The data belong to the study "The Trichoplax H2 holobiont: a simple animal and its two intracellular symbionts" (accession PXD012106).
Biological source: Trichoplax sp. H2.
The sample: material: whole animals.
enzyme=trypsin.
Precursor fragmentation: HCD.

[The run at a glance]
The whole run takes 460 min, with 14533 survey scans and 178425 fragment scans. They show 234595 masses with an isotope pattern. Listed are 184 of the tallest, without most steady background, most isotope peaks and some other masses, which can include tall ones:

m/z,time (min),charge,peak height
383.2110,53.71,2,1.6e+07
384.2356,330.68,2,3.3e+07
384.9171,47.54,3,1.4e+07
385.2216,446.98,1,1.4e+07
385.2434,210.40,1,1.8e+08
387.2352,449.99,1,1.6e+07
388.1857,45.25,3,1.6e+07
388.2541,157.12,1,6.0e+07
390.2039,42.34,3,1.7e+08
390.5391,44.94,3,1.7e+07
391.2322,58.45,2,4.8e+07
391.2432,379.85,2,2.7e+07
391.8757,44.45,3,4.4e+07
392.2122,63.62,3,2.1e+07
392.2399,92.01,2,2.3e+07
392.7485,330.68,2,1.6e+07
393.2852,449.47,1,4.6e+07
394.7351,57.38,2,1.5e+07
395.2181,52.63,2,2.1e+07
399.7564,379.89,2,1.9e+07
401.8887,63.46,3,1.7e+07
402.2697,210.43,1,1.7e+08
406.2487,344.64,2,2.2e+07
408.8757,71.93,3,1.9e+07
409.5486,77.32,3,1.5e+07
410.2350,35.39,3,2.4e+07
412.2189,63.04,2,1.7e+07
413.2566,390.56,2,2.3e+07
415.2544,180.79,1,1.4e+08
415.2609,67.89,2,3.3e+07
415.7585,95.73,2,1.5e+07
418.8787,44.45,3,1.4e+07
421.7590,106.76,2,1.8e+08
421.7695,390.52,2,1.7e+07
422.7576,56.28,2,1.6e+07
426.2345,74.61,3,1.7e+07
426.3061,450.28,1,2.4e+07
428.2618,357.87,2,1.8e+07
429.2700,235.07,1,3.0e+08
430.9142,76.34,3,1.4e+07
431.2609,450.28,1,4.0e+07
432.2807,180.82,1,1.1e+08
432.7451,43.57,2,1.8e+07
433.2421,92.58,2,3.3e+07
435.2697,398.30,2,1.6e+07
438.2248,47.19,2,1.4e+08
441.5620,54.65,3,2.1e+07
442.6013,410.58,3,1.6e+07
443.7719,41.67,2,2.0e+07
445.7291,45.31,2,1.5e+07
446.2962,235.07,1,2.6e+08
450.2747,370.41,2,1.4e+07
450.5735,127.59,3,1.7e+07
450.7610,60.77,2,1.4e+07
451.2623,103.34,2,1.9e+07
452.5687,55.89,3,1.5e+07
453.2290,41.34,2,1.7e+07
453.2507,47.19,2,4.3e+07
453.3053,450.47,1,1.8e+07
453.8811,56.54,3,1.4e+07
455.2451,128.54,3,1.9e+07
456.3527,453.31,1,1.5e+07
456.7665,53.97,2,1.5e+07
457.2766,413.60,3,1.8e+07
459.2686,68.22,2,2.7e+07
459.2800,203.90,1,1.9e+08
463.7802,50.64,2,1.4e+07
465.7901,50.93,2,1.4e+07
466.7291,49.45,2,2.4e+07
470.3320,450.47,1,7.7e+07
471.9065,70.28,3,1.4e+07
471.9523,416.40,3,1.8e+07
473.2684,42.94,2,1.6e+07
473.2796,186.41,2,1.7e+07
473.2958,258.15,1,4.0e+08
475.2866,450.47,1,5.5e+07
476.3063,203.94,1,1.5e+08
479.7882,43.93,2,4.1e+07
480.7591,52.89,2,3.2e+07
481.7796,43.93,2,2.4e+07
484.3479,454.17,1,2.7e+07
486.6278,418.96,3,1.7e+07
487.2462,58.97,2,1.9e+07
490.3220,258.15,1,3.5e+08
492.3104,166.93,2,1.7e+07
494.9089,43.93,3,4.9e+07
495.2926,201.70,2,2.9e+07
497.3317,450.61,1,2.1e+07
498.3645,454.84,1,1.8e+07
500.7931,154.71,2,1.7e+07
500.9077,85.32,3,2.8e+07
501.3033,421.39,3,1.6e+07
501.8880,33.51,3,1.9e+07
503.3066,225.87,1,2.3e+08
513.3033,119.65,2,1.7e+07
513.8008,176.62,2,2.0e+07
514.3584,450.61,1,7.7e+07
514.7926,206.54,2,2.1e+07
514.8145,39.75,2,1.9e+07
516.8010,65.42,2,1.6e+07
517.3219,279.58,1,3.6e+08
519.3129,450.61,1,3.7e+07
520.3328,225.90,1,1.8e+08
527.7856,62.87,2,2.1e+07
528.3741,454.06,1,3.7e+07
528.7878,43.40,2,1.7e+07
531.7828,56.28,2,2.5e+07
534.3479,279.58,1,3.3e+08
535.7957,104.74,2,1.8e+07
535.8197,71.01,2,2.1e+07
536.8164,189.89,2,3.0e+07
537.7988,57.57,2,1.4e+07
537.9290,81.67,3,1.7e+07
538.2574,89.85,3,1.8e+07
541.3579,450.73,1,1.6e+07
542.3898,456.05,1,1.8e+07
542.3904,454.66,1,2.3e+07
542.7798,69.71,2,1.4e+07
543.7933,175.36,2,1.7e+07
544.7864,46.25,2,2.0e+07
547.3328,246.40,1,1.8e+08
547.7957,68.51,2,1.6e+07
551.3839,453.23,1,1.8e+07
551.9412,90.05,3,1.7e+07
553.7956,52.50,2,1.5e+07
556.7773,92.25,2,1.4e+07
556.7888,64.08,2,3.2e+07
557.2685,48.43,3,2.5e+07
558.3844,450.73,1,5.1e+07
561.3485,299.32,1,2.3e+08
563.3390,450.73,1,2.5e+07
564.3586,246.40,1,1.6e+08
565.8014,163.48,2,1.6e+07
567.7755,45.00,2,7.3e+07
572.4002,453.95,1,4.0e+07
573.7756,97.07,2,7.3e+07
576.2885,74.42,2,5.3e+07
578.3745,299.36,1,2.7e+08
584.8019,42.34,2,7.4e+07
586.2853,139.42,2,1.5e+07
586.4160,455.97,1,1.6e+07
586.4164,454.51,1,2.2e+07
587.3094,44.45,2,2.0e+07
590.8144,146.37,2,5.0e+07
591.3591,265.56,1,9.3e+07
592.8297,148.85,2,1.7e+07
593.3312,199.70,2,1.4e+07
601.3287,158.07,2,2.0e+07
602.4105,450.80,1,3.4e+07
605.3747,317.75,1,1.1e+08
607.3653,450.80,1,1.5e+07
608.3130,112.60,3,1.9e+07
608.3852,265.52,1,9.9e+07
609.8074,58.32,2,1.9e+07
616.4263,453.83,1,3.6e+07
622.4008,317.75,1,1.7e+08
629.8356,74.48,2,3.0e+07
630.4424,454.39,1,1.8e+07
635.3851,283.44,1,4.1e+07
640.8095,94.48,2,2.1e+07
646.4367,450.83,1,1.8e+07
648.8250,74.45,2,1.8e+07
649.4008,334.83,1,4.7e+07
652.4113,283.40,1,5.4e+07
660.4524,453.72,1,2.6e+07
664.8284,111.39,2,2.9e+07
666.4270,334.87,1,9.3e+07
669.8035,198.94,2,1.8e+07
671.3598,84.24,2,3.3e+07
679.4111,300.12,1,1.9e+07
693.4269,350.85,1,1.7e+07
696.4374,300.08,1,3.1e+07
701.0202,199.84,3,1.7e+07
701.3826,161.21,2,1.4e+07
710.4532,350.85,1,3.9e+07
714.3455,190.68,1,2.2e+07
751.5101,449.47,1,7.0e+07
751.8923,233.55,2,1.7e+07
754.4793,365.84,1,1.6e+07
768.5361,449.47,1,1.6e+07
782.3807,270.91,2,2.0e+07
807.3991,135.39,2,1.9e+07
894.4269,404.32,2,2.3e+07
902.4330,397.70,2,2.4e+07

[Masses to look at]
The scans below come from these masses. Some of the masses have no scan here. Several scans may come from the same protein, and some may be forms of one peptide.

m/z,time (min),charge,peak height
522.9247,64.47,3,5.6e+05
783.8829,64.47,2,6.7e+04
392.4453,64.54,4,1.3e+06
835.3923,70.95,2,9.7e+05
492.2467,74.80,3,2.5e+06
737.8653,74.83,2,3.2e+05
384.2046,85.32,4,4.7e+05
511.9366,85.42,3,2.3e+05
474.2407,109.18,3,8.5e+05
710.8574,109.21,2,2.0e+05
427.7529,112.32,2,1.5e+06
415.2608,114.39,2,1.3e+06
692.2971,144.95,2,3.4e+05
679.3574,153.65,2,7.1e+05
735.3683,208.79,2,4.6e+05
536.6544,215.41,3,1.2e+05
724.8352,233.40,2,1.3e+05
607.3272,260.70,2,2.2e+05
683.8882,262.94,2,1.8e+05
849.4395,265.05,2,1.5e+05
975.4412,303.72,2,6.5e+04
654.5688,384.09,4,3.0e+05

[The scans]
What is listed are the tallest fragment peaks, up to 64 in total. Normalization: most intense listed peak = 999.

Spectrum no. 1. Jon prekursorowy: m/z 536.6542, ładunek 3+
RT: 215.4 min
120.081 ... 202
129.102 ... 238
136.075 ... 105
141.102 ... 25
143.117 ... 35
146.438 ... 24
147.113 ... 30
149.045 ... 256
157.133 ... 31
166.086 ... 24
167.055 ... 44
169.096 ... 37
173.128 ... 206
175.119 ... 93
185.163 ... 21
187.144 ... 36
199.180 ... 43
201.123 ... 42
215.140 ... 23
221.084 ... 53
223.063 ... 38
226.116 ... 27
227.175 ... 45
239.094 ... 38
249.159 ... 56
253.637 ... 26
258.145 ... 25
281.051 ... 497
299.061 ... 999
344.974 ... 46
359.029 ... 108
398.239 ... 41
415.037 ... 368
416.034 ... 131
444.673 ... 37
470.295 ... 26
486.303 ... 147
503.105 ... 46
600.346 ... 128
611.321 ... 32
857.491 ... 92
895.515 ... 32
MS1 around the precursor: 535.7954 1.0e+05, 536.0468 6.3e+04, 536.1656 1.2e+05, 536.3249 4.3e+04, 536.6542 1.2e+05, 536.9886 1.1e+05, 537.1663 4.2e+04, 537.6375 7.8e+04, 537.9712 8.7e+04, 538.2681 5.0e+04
Proposed sequence: IKDLIPASGINPLTR
Confidence: highly likely, 90%
What each peak is: y1 = 175.119, y4 = 486.303, y5 = 600.346, y8 = 857.491, b4 = 470.295, b9 = 895.515

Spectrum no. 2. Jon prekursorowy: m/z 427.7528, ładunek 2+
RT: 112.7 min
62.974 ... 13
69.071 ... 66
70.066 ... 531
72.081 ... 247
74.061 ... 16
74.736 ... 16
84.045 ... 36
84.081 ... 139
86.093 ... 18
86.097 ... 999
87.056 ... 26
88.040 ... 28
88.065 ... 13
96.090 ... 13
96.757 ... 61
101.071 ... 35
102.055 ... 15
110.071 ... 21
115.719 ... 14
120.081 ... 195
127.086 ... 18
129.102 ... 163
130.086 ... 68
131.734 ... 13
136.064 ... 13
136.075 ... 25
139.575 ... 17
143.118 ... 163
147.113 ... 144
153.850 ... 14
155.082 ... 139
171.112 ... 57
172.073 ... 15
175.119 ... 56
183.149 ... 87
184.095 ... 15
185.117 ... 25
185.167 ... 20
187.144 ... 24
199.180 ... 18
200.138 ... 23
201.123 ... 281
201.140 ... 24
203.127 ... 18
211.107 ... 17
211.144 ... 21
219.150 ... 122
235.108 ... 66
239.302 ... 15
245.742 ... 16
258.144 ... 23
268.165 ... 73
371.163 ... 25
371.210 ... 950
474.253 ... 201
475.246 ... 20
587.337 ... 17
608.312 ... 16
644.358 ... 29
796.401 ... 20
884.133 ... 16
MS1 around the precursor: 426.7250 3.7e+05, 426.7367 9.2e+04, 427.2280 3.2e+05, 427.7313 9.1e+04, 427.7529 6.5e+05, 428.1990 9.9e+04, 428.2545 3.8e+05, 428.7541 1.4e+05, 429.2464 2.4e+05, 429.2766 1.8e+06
Proposed sequence: IPGIPTEK
Confidence: almost certain, 98%
What each peak is: y1 = 147.113, y4 = 474.253, y5 = 587.337, y6 = 644.358, y7(2+) = 371.210, b2 = 211.144, b3 = 268.165, y1-H2O = 129.102, y1-NH3 = 130.086, y2-H2O = 258.144, a2 = 183.149, int(PG-CO) = 127.086, int(GI-CO) = 143.118, int(PG) = 155.082, int(GI) = 171.112, imm P = 70.066, imm T = 74.061, imm E-H2O = 84.045, imm K-NH3 = 84.081, imm L/I = 86.097, imm E = 102.055

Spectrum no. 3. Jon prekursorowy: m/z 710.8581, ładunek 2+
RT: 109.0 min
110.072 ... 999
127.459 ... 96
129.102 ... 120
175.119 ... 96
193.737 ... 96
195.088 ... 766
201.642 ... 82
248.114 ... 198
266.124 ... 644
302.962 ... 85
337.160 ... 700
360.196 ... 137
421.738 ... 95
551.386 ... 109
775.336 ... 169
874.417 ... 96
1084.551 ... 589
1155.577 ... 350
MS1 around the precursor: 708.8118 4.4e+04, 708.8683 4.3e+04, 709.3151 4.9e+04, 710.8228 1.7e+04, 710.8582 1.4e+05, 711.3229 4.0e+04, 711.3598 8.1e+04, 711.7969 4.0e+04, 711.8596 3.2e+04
Proposed sequence: HGAAPLVWNDNAR
Confidence: almost certain, 99%
What each peak is: y1 = 175.119, y3 = 360.196, y6 = 775.336, y7 = 874.417, y9 = 1084.551, y10 = 1155.577, b2 = 195.088, b3 = 266.124, b4 = 337.160, b3-H2O = 248.114, imm H = 110.072

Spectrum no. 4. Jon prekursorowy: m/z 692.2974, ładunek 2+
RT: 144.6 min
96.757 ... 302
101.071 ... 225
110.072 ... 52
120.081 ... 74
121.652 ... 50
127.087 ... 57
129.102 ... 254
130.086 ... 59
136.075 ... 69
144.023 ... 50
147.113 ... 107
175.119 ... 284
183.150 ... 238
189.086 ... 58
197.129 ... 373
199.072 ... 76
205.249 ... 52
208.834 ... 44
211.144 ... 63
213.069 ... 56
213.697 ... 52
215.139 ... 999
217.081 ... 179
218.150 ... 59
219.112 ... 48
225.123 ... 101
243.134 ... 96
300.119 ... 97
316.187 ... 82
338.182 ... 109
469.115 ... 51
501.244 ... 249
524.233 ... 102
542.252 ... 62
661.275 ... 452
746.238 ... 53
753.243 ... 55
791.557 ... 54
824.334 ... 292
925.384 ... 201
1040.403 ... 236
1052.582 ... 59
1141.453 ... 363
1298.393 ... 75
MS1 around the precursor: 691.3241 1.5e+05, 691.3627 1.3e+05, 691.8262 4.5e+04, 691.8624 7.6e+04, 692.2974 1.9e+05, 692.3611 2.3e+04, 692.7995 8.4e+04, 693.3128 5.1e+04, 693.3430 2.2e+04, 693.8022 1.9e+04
Proposed sequence: ELTDTYC[Carbamidomethyl]YYR
Confidence: almost certain, 99%
What each peak is: y1 = 175.119, y2 = 338.182, y3 = 501.244, y4 = 661.275, y5 = 824.334, y6 = 925.384, y7 = 1040.403, y8 = 1141.453, b2 = 243.134, b2-H2O = 225.123, b5-H2O = 542.252, a2 = 215.139, a3 = 316.187, int(TD-CO) = 189.086, int(TD-H2O) = 199.072, int(TD) = 217.081, imm Y = 136.075

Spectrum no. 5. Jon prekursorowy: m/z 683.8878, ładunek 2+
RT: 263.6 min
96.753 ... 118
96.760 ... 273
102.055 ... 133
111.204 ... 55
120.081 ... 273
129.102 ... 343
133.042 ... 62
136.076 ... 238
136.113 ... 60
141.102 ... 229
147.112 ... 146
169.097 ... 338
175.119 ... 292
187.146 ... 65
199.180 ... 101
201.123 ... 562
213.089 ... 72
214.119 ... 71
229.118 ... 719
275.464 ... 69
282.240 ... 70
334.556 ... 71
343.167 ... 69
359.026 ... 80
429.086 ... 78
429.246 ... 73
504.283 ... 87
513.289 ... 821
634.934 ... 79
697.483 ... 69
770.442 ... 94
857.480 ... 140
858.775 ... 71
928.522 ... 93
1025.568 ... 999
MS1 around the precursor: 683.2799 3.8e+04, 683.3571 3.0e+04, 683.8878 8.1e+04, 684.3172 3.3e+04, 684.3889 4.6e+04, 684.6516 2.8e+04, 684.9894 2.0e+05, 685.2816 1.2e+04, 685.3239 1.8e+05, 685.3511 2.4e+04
Against scan 1, this peptide measures about 241.18 Da lighter. The peaks in common include that scan's y1 and y8. Moved by the same mass: that scan's b4 to 229.118 (b2 here).
Proposed sequence: DLIPASGINPLTR
Confidence: almost certain, 99%
What each peak is: y1 = 175.119, y7 = 770.442, y8 = 857.480, y8(2+) = 429.246, y9 = 928.522, y10 = 1025.568, y10(2+) = 513.289, b2 = 229.118, y10-H2O(2+) = 504.283, a2 = 201.123, int(PA-CO) = 141.102, int(PA) = 169.097

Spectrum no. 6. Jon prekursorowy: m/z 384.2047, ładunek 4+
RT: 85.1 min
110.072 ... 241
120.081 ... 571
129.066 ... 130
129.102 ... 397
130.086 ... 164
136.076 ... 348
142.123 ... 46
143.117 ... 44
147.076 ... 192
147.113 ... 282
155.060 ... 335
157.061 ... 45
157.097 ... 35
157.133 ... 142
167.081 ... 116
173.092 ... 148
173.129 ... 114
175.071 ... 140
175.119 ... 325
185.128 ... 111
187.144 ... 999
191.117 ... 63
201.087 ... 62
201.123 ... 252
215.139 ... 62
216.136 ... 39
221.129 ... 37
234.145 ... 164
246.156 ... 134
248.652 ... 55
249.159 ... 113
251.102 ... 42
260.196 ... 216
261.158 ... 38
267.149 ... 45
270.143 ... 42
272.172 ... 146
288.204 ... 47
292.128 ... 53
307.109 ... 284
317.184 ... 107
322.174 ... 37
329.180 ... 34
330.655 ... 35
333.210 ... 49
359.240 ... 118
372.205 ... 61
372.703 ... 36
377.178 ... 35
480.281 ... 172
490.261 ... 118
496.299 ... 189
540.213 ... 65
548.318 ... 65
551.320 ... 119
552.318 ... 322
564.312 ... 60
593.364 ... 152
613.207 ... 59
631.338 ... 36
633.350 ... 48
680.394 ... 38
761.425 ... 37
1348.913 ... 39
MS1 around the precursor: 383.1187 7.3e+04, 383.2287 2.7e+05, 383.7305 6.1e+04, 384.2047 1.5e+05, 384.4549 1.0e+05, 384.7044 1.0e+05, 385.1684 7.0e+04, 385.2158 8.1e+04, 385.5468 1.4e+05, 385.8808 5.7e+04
Proposed sequence: LAEMNTIQHHIAR
Confidence: almost certain, 99%
What each peak is: y1 = 175.119, y2 = 246.156, y3 = 359.240, y4 = 496.299, y4(2+) = 248.652, y5 = 633.350, y5(2+) = 317.184, y6 = 761.425, b2 = 185.128, y6-NH3(2+) = 372.703, a2 = 157.133, imm H = 110.072

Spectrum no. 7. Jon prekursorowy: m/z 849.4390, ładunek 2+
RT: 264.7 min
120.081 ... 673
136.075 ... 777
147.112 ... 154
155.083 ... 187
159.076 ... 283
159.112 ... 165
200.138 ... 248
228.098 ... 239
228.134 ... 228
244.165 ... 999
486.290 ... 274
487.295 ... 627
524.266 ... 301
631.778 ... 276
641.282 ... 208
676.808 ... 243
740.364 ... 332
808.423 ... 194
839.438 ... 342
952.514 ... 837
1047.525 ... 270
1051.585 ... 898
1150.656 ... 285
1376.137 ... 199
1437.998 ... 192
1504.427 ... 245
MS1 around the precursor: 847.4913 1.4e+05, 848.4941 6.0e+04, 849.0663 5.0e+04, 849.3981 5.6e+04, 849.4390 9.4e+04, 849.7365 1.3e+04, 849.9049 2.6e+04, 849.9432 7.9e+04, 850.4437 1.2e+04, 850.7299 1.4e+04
Proposed sequence: ASSSNTVVIVADYFPK
Confidence: almost certain, 99%
What each peak is: y1 = 147.112, y2 = 244.165, y6 = 740.364, y7 = 839.438, y8 = 952.514, y9 = 1051.585, y10 = 1150.656, b2 = 159.076, b3-H2O = 228.098, imm F = 120.081, imm Y = 136.075

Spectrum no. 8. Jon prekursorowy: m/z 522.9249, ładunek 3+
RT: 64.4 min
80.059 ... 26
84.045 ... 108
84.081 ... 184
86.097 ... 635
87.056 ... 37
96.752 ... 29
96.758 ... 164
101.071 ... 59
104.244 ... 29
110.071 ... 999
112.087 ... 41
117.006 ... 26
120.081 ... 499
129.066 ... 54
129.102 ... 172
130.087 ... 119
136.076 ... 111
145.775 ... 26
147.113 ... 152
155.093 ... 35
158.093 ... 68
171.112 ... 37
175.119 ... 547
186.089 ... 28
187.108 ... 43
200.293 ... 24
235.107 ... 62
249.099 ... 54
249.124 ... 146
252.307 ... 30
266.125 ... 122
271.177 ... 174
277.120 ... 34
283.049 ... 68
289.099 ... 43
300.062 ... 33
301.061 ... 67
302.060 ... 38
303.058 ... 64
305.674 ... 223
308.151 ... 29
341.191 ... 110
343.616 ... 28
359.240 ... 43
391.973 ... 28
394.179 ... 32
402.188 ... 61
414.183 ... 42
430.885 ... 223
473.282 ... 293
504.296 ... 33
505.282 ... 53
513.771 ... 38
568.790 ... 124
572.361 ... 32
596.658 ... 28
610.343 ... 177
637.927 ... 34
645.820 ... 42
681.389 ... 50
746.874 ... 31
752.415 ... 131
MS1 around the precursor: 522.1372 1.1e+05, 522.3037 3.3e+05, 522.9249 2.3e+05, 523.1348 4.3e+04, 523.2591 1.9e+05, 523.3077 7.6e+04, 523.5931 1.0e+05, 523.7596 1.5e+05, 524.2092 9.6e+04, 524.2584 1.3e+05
Proposed sequence: FEHQC[Carbamidomethyl]LAAHNALR
Confidence: almost certain, 99%
What each peak is: y1 = 175.119, y3 = 359.240, y4 = 473.282, y5 = 610.343, y5(2+) = 305.674, y6(2+) = 341.191, y7 = 752.415, y11(2+) = 645.820, y11(3+) = 430.885, b2 = 277.120, y1-NH3 = 158.093, y2-NH3 = 271.177, y10-NH3(2+) = 568.790, a2 = 249.124, int(HQ) = 266.125, imm E-H2O = 84.045, imm L/I = 86.097, imm N = 87.056, imm Q = 101.071, imm H = 110.071, imm R-NH3 = 112.087, imm F = 120.081

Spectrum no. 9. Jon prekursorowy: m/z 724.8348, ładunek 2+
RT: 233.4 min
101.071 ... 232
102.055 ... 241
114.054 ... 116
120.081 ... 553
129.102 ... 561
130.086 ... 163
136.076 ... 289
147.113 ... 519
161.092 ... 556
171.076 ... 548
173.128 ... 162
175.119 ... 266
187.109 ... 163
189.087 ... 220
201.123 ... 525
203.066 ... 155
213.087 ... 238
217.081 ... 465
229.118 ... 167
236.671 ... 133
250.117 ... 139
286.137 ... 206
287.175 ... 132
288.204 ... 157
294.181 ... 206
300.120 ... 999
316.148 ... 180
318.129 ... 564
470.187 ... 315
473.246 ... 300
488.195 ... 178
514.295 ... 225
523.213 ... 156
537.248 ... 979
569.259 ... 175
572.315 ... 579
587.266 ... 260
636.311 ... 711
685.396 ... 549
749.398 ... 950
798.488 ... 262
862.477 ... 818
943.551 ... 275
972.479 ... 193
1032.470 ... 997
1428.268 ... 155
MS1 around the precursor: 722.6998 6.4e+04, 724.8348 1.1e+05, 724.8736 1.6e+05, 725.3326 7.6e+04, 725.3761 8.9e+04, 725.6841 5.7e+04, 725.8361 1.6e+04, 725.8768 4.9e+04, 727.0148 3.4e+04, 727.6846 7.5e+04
Proposed sequence: TSEVSEMDYLFK
Confidence: highly likely, 90%
What each peak is: y1 = 147.113, y2 = 294.181, y8 = 1032.470, b2 = 189.087, b3 = 318.129, y1-H2O = 129.102, y1-NH3 = 130.086, b2-H2O = 171.076, b3-H2O = 300.120, a2 = 161.092, imm E = 102.055, imm F = 120.081, imm Y = 136.076
Likely also present: SDIGDVILVGGM[Oxidation]TR, 2+, precursor 724.87. Ions: y1 = 175.119, b2 = 203.066, b3 = 316.148, b5 = 488.195, y5 = 537.248, b6 = 587.266, y6 = 636.311, y7 = 749.398, y8 = 862.477

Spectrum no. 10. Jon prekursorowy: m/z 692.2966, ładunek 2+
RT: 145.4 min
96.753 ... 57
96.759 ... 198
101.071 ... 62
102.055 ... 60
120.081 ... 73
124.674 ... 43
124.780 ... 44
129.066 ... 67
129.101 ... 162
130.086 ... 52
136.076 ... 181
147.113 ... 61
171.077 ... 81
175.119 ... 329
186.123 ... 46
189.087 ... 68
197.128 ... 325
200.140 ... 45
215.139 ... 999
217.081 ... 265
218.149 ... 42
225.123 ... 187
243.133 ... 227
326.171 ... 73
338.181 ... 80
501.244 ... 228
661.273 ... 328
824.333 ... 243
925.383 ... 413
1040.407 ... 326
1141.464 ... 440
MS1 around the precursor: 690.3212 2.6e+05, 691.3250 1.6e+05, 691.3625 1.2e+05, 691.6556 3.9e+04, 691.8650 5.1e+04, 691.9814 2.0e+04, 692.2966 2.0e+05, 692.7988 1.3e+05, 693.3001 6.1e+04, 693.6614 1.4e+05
Same precursor as scan 4. Shared peaks include scan 4's y1, y2, y3, y4, y5, y6, y7 and y8.
Proposed sequence: ELTDTYC[Carbamidomethyl]YYR
Confidence: almost certain, 99%
What each peak is: y1 = 175.119, y2 = 338.181, y3 = 501.244, y4 = 661.273, y5 = 824.333, y6 = 925.383, y7 = 1040.407, y8 = 1141.464, b2 = 243.133, b2-H2O = 225.123, b3-H2O = 326.171, a1 = 102.055, a2 = 215.139, int(TD-CO) = 189.087, int(TD) = 217.081, imm Y = 136.076

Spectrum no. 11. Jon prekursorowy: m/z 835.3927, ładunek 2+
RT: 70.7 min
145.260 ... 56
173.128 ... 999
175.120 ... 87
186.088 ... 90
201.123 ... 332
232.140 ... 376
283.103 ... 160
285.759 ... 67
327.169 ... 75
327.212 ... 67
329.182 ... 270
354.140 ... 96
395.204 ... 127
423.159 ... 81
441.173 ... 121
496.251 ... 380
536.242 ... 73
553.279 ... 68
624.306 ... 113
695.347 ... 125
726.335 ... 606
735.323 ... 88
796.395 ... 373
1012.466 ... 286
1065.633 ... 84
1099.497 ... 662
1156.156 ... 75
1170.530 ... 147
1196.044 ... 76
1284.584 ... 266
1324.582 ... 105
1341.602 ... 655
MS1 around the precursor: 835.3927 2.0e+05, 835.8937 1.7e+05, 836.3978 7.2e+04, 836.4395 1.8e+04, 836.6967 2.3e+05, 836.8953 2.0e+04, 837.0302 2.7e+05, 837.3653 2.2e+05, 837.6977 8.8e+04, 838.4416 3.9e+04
Proposed sequence: SIQGNASSETAQTYGR
Confidence: almost certain, 99%
What each peak is: y1 = 175.120, y2 = 232.140, y3 = 395.204, y4 = 496.251, y5 = 624.306, y6 = 695.347, y7 = 796.395, y9 = 1012.466, y10 = 1099.497, y11 = 1170.530, y12 = 1284.584, y13 = 1341.602, b2 = 201.123, b3 = 329.182, y13-NH3 = 1324.582, y14-H2O(2+) = 726.335, b6-H2O = 553.279, a2 = 173.128, int(QG) = 186.088

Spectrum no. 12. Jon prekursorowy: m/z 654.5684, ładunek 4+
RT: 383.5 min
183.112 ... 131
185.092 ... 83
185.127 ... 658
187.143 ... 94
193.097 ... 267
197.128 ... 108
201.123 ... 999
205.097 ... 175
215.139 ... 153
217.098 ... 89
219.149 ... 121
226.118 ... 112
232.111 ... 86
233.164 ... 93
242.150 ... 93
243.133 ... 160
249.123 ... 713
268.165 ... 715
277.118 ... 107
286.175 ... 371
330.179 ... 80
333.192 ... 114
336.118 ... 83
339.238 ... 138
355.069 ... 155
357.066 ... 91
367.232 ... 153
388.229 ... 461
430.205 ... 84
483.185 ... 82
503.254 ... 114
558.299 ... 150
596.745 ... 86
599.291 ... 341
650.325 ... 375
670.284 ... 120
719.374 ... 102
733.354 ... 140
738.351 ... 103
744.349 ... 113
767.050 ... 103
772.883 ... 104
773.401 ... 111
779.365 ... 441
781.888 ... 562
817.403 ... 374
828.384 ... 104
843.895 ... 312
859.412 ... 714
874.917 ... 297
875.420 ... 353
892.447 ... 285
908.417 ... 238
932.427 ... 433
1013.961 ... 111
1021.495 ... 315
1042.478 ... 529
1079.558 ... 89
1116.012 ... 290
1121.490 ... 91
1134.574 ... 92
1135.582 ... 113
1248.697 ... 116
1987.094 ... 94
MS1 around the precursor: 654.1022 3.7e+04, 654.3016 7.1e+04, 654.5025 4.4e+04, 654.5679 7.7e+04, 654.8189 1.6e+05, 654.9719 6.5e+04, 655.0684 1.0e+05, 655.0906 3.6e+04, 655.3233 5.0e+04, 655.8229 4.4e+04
Proposed sequence: ALTVFGYDDAPHGHLEIEFDNVR
Confidence: almost certain, 99%
What each peak is: y3 = 388.229, y4 = 503.254, y5 = 650.325, y6 = 779.365, y7 = 892.447, y8 = 1021.495, y9 = 1134.574, y12(2+) = 733.354, y13(2+) = 781.888, y14(2+) = 817.403, y15(2+) = 874.917, y16(2+) = 932.427, y17(2+) = 1013.961, y18(2+) = 1042.478, y19(2+) = 1116.012, y19(3+) = 744.349, b2 = 185.127, b3 = 286.175, y7-NH3 = 875.420, y13-H2O(2+) = 772.883, b3-H2O = 268.165, b4-H2O = 367.232, int(TV-H2O) = 183.112, int(LT-CO) = 187.143, int(LT-H2O) = 197.128, int(TV) = 201.123, int(FG) = 205.097, int(LT) = 215.139, int(LE) = 243.133, int(EF-CO) = 249.123, int(EF) = 277.118, int(GYD) = 336.118, int(FGYD) = 483.185, y9 M+1 = 1135.582

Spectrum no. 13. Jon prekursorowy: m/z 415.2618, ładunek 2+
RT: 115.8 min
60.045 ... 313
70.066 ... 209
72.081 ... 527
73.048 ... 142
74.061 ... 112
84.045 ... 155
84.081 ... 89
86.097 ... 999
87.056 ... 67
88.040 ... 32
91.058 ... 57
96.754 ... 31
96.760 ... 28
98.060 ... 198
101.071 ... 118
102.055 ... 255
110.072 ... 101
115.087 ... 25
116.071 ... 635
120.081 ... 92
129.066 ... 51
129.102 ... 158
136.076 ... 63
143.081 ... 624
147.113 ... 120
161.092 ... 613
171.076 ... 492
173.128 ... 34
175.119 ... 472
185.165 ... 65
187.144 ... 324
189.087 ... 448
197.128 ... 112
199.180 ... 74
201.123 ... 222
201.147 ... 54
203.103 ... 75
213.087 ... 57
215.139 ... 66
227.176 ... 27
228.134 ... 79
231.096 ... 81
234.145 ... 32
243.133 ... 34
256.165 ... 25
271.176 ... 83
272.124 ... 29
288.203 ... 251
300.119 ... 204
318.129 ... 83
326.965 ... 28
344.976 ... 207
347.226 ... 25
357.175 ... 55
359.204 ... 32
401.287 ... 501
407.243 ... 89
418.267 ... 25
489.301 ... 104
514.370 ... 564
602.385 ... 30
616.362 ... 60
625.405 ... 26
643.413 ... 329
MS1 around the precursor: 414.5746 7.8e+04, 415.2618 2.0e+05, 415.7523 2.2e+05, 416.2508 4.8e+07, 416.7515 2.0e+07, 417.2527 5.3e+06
Proposed sequence: AGVIAALSK
Confidence: almost certain, 99%
What each peak is: y1 = 147.113, y2 = 234.145, y3 = 347.226, y4 = 418.267, y5 = 489.301, y6 = 602.385, b2 = 129.066, b3 = 228.134, y1-H2O = 129.102, y4-NH3(2+) = 201.123, a2 = 101.071, int(IAA) = 256.165, imm S = 60.045, imm V = 72.081, imm K-NH3 = 84.081, imm L/I = 86.097

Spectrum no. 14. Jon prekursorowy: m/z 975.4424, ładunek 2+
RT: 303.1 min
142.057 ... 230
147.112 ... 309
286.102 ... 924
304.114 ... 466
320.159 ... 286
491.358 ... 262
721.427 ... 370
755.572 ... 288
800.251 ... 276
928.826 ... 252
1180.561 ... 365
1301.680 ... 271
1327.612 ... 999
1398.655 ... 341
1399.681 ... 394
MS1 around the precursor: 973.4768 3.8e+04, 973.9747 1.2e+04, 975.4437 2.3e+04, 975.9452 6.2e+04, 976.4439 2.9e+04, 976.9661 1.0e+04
Proposed sequence: SSEFTAFDDNN[Deamidated]GSFGILK
Confidence: highly likely, 85%
Competing matches: other, less likely, 15%
What each peak is: y1 = 147.112, y7 = 721.427, y11 = 1180.561, y12 = 1327.612, y13 = 1398.655, b3 = 304.114, b3-H2O = 286.102, int(FTA) = 320.159

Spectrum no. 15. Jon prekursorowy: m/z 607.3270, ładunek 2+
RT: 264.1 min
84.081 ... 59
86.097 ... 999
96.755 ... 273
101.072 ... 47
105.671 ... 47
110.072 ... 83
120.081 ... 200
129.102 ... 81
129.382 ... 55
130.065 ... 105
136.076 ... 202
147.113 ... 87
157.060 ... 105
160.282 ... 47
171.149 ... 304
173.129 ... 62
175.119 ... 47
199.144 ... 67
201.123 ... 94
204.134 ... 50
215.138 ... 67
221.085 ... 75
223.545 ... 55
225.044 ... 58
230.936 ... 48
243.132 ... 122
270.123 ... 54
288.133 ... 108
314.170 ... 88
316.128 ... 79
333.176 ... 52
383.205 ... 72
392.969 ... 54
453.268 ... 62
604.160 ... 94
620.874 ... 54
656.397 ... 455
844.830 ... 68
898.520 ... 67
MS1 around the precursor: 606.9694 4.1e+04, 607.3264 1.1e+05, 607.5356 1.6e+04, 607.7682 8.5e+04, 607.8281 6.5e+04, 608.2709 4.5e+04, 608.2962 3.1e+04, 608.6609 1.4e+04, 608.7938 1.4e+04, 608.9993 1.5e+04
Proposed sequence: EWLEPLLEGK
Confidence: almost certain, 99%
What each peak is: y1 = 147.113, y2 = 204.134, y3 = 333.176, y6 = 656.397, y8 = 898.520, b2 = 316.128, y1-H2O = 129.102, a2 = 288.133, int(LEPL) = 453.268, imm K-NH3 = 84.081, imm L/I = 86.097

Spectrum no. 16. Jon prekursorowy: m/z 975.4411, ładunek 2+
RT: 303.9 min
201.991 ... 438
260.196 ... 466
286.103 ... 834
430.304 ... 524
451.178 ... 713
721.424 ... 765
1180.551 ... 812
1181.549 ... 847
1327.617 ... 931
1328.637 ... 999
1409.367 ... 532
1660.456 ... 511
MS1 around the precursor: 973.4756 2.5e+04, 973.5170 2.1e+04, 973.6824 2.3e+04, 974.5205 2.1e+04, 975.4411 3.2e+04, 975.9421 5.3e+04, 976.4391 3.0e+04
Same precursor as scan 14. Recurring here: scan 14's y7, y11 and y12.
Proposed sequence: SSEFTAFDDNN[Deamidated]GSFGILK
Confidence: more likely than not, 75%
Competing matches: SSEFTAFDDN[Deamidated]NGSFGILK, less likely, 5%; other, less likely, 20%
What each peak is, taking the likeliest candidate: y2 = 260.196, y4 = 430.304, y7 = 721.424, y11 = 1180.551, y12 = 1327.617, b4 = 451.178, b3-H2O = 286.103, y11 M+1 = 1181.549

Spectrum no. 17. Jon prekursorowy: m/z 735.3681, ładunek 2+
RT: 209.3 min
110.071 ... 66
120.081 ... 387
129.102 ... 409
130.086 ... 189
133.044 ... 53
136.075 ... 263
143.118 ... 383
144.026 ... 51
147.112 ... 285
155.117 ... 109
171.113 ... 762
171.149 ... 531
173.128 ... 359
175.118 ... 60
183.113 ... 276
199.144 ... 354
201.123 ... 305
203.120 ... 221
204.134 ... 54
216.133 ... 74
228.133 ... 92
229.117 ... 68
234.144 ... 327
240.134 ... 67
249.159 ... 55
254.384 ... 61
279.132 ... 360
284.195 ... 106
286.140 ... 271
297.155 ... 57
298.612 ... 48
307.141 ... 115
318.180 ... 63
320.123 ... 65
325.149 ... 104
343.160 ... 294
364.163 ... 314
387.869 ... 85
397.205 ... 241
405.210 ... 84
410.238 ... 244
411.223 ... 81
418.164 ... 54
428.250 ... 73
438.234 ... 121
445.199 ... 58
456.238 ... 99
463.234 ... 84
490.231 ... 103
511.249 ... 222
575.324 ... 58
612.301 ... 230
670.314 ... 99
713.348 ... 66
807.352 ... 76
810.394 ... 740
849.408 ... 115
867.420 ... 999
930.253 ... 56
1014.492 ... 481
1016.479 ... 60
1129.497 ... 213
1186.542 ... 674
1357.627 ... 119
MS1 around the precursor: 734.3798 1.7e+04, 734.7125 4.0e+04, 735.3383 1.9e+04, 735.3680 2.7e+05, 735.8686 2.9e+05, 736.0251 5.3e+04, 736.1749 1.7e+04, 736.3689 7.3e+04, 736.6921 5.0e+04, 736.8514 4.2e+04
Proposed sequence: IGLGDFGPTTNYSK
Confidence: almost certain, 99%
What each peak is: y1 = 147.112, y2 = 234.144, y3 = 397.205, y4 = 511.249, y5 = 612.301, y6 = 713.348, y7 = 810.394, y8 = 867.420, y9 = 1014.492, y10 = 1129.497, y11 = 1186.542, b2 = 171.113, b3 = 284.195, b5 = 456.238, y1-H2O = 129.102, y1-NH3 = 130.086, y2-H2O = 216.133, y8-H2O = 849.408, y13-NH3(2+) = 670.314, b5-H2O = 438.234, a2 = 143.118, a5 = 428.250, int(GLG) = 228.133, int(LGD) = 286.140, int(GDF) = 320.123, int(GLGD) = 343.160, imm F = 120.081, imm Y = 136.075

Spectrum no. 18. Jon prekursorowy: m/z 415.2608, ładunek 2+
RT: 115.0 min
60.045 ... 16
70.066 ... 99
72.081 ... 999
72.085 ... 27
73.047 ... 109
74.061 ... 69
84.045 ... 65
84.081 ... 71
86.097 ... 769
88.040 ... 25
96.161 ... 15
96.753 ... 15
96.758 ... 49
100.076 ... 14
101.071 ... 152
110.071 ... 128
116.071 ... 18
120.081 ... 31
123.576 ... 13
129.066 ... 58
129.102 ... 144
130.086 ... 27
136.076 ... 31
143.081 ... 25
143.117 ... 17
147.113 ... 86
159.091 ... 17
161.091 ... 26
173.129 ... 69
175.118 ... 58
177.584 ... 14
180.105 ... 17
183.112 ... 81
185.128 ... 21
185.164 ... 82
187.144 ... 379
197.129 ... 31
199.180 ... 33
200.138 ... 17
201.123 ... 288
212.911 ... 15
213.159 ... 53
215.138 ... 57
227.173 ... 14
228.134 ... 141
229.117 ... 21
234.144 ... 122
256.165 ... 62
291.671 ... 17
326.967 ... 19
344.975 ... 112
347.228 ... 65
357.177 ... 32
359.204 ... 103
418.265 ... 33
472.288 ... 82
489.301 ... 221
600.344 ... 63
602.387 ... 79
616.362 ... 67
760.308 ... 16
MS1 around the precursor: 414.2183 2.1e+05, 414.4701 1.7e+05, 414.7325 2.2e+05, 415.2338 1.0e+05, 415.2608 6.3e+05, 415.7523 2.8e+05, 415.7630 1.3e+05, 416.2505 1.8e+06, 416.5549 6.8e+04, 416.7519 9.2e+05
Same precursor as scan 13. Shared peaks include scan 13's b2, b3, y1, y2, y3, y4, y5 and y6.
Proposed sequence: AGVIAALSK
Confidence: almost certain, 99%
What each peak is: y1 = 147.113, y2 = 234.144, y3 = 347.228, y4 = 418.265, y5 = 489.301, y6 = 602.387, b2 = 129.066, b3 = 228.134, y1-H2O = 129.102, y1-NH3 = 130.086, y4-NH3(2+) = 201.123, a2 = 101.071, a3 = 200.138, int(AA) = 143.081, int(IA) = 185.128, int(VI-CO) = 185.164, int(VI) = 213.159, int(IAA) = 256.165, imm S = 60.045, imm V = 72.081, imm K-NH3 = 84.081, imm L/I = 86.097

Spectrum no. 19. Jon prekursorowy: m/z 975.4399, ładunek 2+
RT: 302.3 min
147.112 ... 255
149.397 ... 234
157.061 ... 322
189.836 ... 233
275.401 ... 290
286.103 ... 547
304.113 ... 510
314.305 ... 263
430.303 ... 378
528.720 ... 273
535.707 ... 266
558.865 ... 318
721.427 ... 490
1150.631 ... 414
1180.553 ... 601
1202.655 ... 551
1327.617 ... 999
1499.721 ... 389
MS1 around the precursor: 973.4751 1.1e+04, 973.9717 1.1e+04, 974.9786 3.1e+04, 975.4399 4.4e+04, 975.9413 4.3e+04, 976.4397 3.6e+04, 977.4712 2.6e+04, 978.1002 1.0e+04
The same precursor as scan 14. Recurring here: scan 14's b3, y1, y7, y11 and y12.
Proposed sequence: SSEFTAFDDNN[Deamidated]GSFGILK
Confidence: highly likely, 85%
Competing matches: SSEFTAFDDN[Deamidated]NGSFGILK, less likely, 5%
Localization is not certain.
What each peak is, taking the likeliest candidate: y1 = 147.112, y4 = 430.303, y7 = 721.427, y11 = 1180.553, y12 = 1327.617, y14 = 1499.721, b3 = 304.113, b2-H2O = 157.061, b3-H2O = 286.103

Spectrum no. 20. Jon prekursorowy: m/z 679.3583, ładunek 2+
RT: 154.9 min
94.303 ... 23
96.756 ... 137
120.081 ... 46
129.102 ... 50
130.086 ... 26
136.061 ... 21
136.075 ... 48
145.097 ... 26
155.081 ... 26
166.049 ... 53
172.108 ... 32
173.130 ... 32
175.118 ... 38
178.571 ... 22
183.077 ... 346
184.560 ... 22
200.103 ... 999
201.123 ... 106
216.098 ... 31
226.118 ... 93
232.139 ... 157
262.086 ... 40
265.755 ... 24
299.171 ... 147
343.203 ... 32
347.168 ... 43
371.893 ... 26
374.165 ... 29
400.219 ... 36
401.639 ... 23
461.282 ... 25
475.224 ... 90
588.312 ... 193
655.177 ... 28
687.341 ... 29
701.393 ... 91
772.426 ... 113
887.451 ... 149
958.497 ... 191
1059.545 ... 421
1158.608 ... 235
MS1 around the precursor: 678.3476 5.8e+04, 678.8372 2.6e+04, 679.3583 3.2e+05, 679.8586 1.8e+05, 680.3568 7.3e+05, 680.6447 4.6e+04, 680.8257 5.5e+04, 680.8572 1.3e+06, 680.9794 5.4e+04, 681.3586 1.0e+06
Proposed sequence: AQVTADAILQDGR
Confidence: almost certain, 99%
What each peak is: y1 = 175.118, y2 = 232.139, y3 = 347.168, y4 = 475.224, y5 = 588.312, y6 = 701.393, y7 = 772.426, y8 = 887.451, y9 = 958.497, y10 = 1059.545, y11 = 1158.608, b2 = 200.103, b3 = 299.171, b4 = 400.219, b2-NH3 = 183.077, a2 = 172.108, int(VT-CO) = 173.130, int(VT) = 201.123

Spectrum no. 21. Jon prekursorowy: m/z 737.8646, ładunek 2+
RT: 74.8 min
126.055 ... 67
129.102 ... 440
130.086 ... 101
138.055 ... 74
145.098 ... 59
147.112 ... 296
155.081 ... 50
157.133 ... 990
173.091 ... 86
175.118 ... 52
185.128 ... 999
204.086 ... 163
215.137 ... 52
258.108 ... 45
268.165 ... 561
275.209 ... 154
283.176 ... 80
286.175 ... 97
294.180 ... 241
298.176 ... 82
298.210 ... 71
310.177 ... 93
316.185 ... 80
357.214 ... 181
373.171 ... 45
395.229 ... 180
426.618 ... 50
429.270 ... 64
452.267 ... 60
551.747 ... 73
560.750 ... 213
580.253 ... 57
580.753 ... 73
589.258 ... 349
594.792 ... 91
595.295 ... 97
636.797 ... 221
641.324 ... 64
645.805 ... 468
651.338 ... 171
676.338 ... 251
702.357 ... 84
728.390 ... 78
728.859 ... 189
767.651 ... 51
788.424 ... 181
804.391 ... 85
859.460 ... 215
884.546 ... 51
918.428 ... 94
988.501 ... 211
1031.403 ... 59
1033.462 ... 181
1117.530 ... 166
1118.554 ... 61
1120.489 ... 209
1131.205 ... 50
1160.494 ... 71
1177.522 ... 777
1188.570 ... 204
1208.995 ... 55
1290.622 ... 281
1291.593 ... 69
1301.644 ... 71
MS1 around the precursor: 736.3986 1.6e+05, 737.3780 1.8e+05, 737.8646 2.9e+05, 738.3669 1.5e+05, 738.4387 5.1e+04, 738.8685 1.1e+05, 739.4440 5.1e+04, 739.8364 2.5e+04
Proposed sequence: AIIGSDNQSGHTFK
Confidence: almost certain, 99%
What each peak is: y1 = 147.112, y2 = 294.180, y3 = 395.229, y6 = 676.338, y7 = 804.391, y8 = 918.428, y9 = 1033.462, y10 = 1120.489, y10(2+) = 560.750, y11 = 1177.522, y11(2+) = 589.258, y12 = 1290.622, y12(2+) = 645.805, y13(2+) = 702.357, b2 = 185.128, b3 = 298.210, y1-H2O = 129.102, y1-NH3 = 130.086, y10-H2O(2+) = 551.747, y11-NH3 = 1160.494, y11-H2O(2+) = 580.253, y11-NH3(2+) = 580.753, y12-H2O(2+) = 636.797, a2 = 157.133, precursor-H2O(2+) = 728.859, int(IGSD) = 373.171

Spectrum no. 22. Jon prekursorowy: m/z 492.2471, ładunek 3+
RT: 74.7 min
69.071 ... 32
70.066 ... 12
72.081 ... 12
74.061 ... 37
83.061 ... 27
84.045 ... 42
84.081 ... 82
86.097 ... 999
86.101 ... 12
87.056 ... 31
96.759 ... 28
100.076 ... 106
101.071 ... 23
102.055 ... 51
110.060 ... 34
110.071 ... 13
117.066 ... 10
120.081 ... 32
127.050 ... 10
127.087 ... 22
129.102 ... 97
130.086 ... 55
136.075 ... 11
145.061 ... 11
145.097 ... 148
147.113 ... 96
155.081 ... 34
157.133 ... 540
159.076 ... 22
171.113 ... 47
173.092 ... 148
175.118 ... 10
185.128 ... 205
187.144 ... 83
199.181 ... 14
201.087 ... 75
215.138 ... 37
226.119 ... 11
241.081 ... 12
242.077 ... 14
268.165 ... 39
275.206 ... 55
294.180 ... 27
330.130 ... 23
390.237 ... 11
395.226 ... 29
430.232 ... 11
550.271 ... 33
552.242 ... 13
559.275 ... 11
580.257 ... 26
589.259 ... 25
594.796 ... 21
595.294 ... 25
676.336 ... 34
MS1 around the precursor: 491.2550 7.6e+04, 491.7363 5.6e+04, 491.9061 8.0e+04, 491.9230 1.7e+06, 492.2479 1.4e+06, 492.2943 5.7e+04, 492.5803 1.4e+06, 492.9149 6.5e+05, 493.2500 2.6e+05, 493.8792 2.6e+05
The same neutral mass as scan 21, in a different charge state and at about the same time. Shared peaks include scan 21's b2, y1, y2, y3, y6 and y11(2+).
Proposed sequence: AIIGSDNQSGHTFK
Confidence: highly likely, 90%
What each peak is: y1 = 147.113, y1(2+) = 74.061, y2 = 294.180, y3 = 395.226, y6 = 676.336, y11(2+) = 589.259, b2 = 185.128, y1-H2O = 129.102, y1-NH3 = 130.086, y10-NH3(2+) = 552.242, y11-H2O(2+) = 580.257, a2 = 157.133, int(GS-CO) = 117.066, int(GS-H2O) = 127.050, int(GS) = 145.061, int(IG) = 171.113, imm Q-NH3 = 84.045, imm K-NH3 = 84.081, imm L/I = 86.097, imm N = 87.056, imm Q = 101.071, imm H = 110.071, imm F = 120.081

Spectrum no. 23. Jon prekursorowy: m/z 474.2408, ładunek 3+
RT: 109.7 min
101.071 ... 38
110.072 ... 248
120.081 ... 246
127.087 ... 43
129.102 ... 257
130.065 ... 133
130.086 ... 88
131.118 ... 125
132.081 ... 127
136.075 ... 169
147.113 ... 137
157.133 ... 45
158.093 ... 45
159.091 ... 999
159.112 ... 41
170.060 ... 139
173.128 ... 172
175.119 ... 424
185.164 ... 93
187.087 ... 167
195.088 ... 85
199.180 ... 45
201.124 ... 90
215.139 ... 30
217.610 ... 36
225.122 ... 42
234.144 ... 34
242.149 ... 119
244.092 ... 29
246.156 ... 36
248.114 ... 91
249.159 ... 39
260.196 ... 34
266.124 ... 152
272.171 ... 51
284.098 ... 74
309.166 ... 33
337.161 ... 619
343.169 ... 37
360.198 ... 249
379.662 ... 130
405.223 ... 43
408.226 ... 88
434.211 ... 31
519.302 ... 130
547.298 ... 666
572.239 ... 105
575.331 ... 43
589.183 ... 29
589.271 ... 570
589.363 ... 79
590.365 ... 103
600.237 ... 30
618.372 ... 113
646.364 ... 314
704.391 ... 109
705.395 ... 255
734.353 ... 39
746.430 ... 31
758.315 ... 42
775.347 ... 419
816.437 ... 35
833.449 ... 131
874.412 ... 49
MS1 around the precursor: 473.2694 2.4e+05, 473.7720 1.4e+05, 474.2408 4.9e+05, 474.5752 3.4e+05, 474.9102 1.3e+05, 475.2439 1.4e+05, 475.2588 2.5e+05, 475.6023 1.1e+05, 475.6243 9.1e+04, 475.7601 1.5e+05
Same neutral mass as scan 3, in a different charge state. The peaks in common include that scan's b2, b3, b4, y1, y3, y6 and y7.
Proposed sequence: HGAAPLVWNDNAR
Confidence: almost certain, 99%
What each peak is: y1 = 175.119, y2 = 246.156, y3 = 360.198, y5 = 589.271, y6 = 775.347, y7 = 874.412, b2 = 195.088, b3 = 266.124, b4 = 337.161, b5 = 434.211, b5(2+) = 217.610, b6 = 547.298, b7 = 646.364, y1-NH3 = 158.093, y3-NH3 = 343.169, y5-NH3 = 572.239, y6-NH3 = 758.315, y6-NH3(2+) = 379.662, b3-H2O = 248.114, a4 = 309.166, a6 = 519.302, a7 = 618.372, imm H = 110.072, imm W = 159.091

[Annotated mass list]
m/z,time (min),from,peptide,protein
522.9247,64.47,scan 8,FEHQC[Carbamidomethyl]LAAHNALR,SCP domain-containing protein (B3SDH8)
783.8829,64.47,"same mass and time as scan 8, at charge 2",FEHQC[Carbamidomethyl]LAAHNALR,SCP domain-containing protein (B3SDH8)
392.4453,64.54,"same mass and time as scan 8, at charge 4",FEHQC[Carbamidomethyl]LAAHNALR,SCP domain-containing protein (B3SDH8)
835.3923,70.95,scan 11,SIQGNASSETAQTYGR,Acyl-CoA dehydrogenase family member 11 (B3RRY6)
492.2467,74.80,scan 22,AIIGSDNQSGHTFK,Serpin domain-containing protein (B3S279)
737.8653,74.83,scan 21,AIIGSDNQSGHTFK,Serpin domain-containing protein (B3S279)
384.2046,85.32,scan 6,LAEMNTIQHHIAR,Acyl-CoA dehydrogenase family member 11 (B3RRY6)
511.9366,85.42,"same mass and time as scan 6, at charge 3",LAEMNTIQHHIAR,Acyl-CoA dehydrogenase family member 11 (B3RRY6)
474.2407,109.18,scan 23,HGAAPLVWNDNAR,SCP domain-containing protein (B3SDH8)
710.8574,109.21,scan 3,HGAAPLVWNDNAR,SCP domain-containing protein (B3SDH8)
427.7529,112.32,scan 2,IPGIPTEK,Acyl-CoA dehydrogenase family member 11 (B3RRY6)
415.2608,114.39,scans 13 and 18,AGVIAALSK,Acyl-CoA dehydrogenase family member 11 (B3RRY6)
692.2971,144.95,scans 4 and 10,ELTDTYC[Carbamidomethyl]YYR,Acyl-CoA dehydrogenase family member 11 (B3RRY6)
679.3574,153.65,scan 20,AQVTADAILQDGR,SCP domain-containing protein (B3SDH8)
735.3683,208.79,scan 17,IGLGDFGPTTNYSK,Acyl-CoA dehydrogenase family member 11 (B3RRY6)
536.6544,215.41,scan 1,IKDLIPASGINPLTR,Serpin domain-containing protein (B3S279)
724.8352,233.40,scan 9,TSEVSEMDYLFK,Acyl-CoA dehydrogenase family member 11 (B3RRY6)
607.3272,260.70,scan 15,EWLEPLLEGK,Acyl-CoA dehydrogenase family member 11 (B3RRY6)
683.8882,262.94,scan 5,DLIPASGINPLTR,Serpin domain-containing protein (B3S279)
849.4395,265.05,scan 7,ASSSNTVVIVADYFPK,SCP domain-containing protein (B3SDH8)
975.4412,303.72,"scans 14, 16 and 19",SSEFTAFDDNN[Deamidated]GSFGILK,Acyl-CoA dehydrogenase family member 11 (B3RRY6)
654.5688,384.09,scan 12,ALTVFGYDDAPHGHLEIEFDNVR,Acyl-CoA dehydrogenase family member 11 (B3RRY6)

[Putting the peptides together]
- Scans 1, 5, 21 and 22: 3 peptides of Serpin domain-containing protein (TRIADDRAFT_63332, B3S279, Trichoplax adhaerens). These scans cover residues 54-67 and 123-137 of its 356 residues.
- Scans 2, 4, 6, 9, 10, 11, 12, 13, 14, 15, 16, 17, 18 and 19: 10 peptides of Acyl-CoA dehydrogenase family member 11 (TRIADDRAFT_22230, B3RRY6, Trichoplax adhaerens). These scans cover residues 159-172, 187-198, 278-295, 326-341, 349-375, 488-497, 582-604 and 661-673 of its 774 residues.
- Scans 3, 7, 8, 20 and 23: 4 peptides of SCP domain-containing protein (TRIADDRAFT_17540, B3SDH8, Trichoplax adhaerens). These scans cover residues 2-14, 17-29, 32-44 and 114-129 of its 142 residues.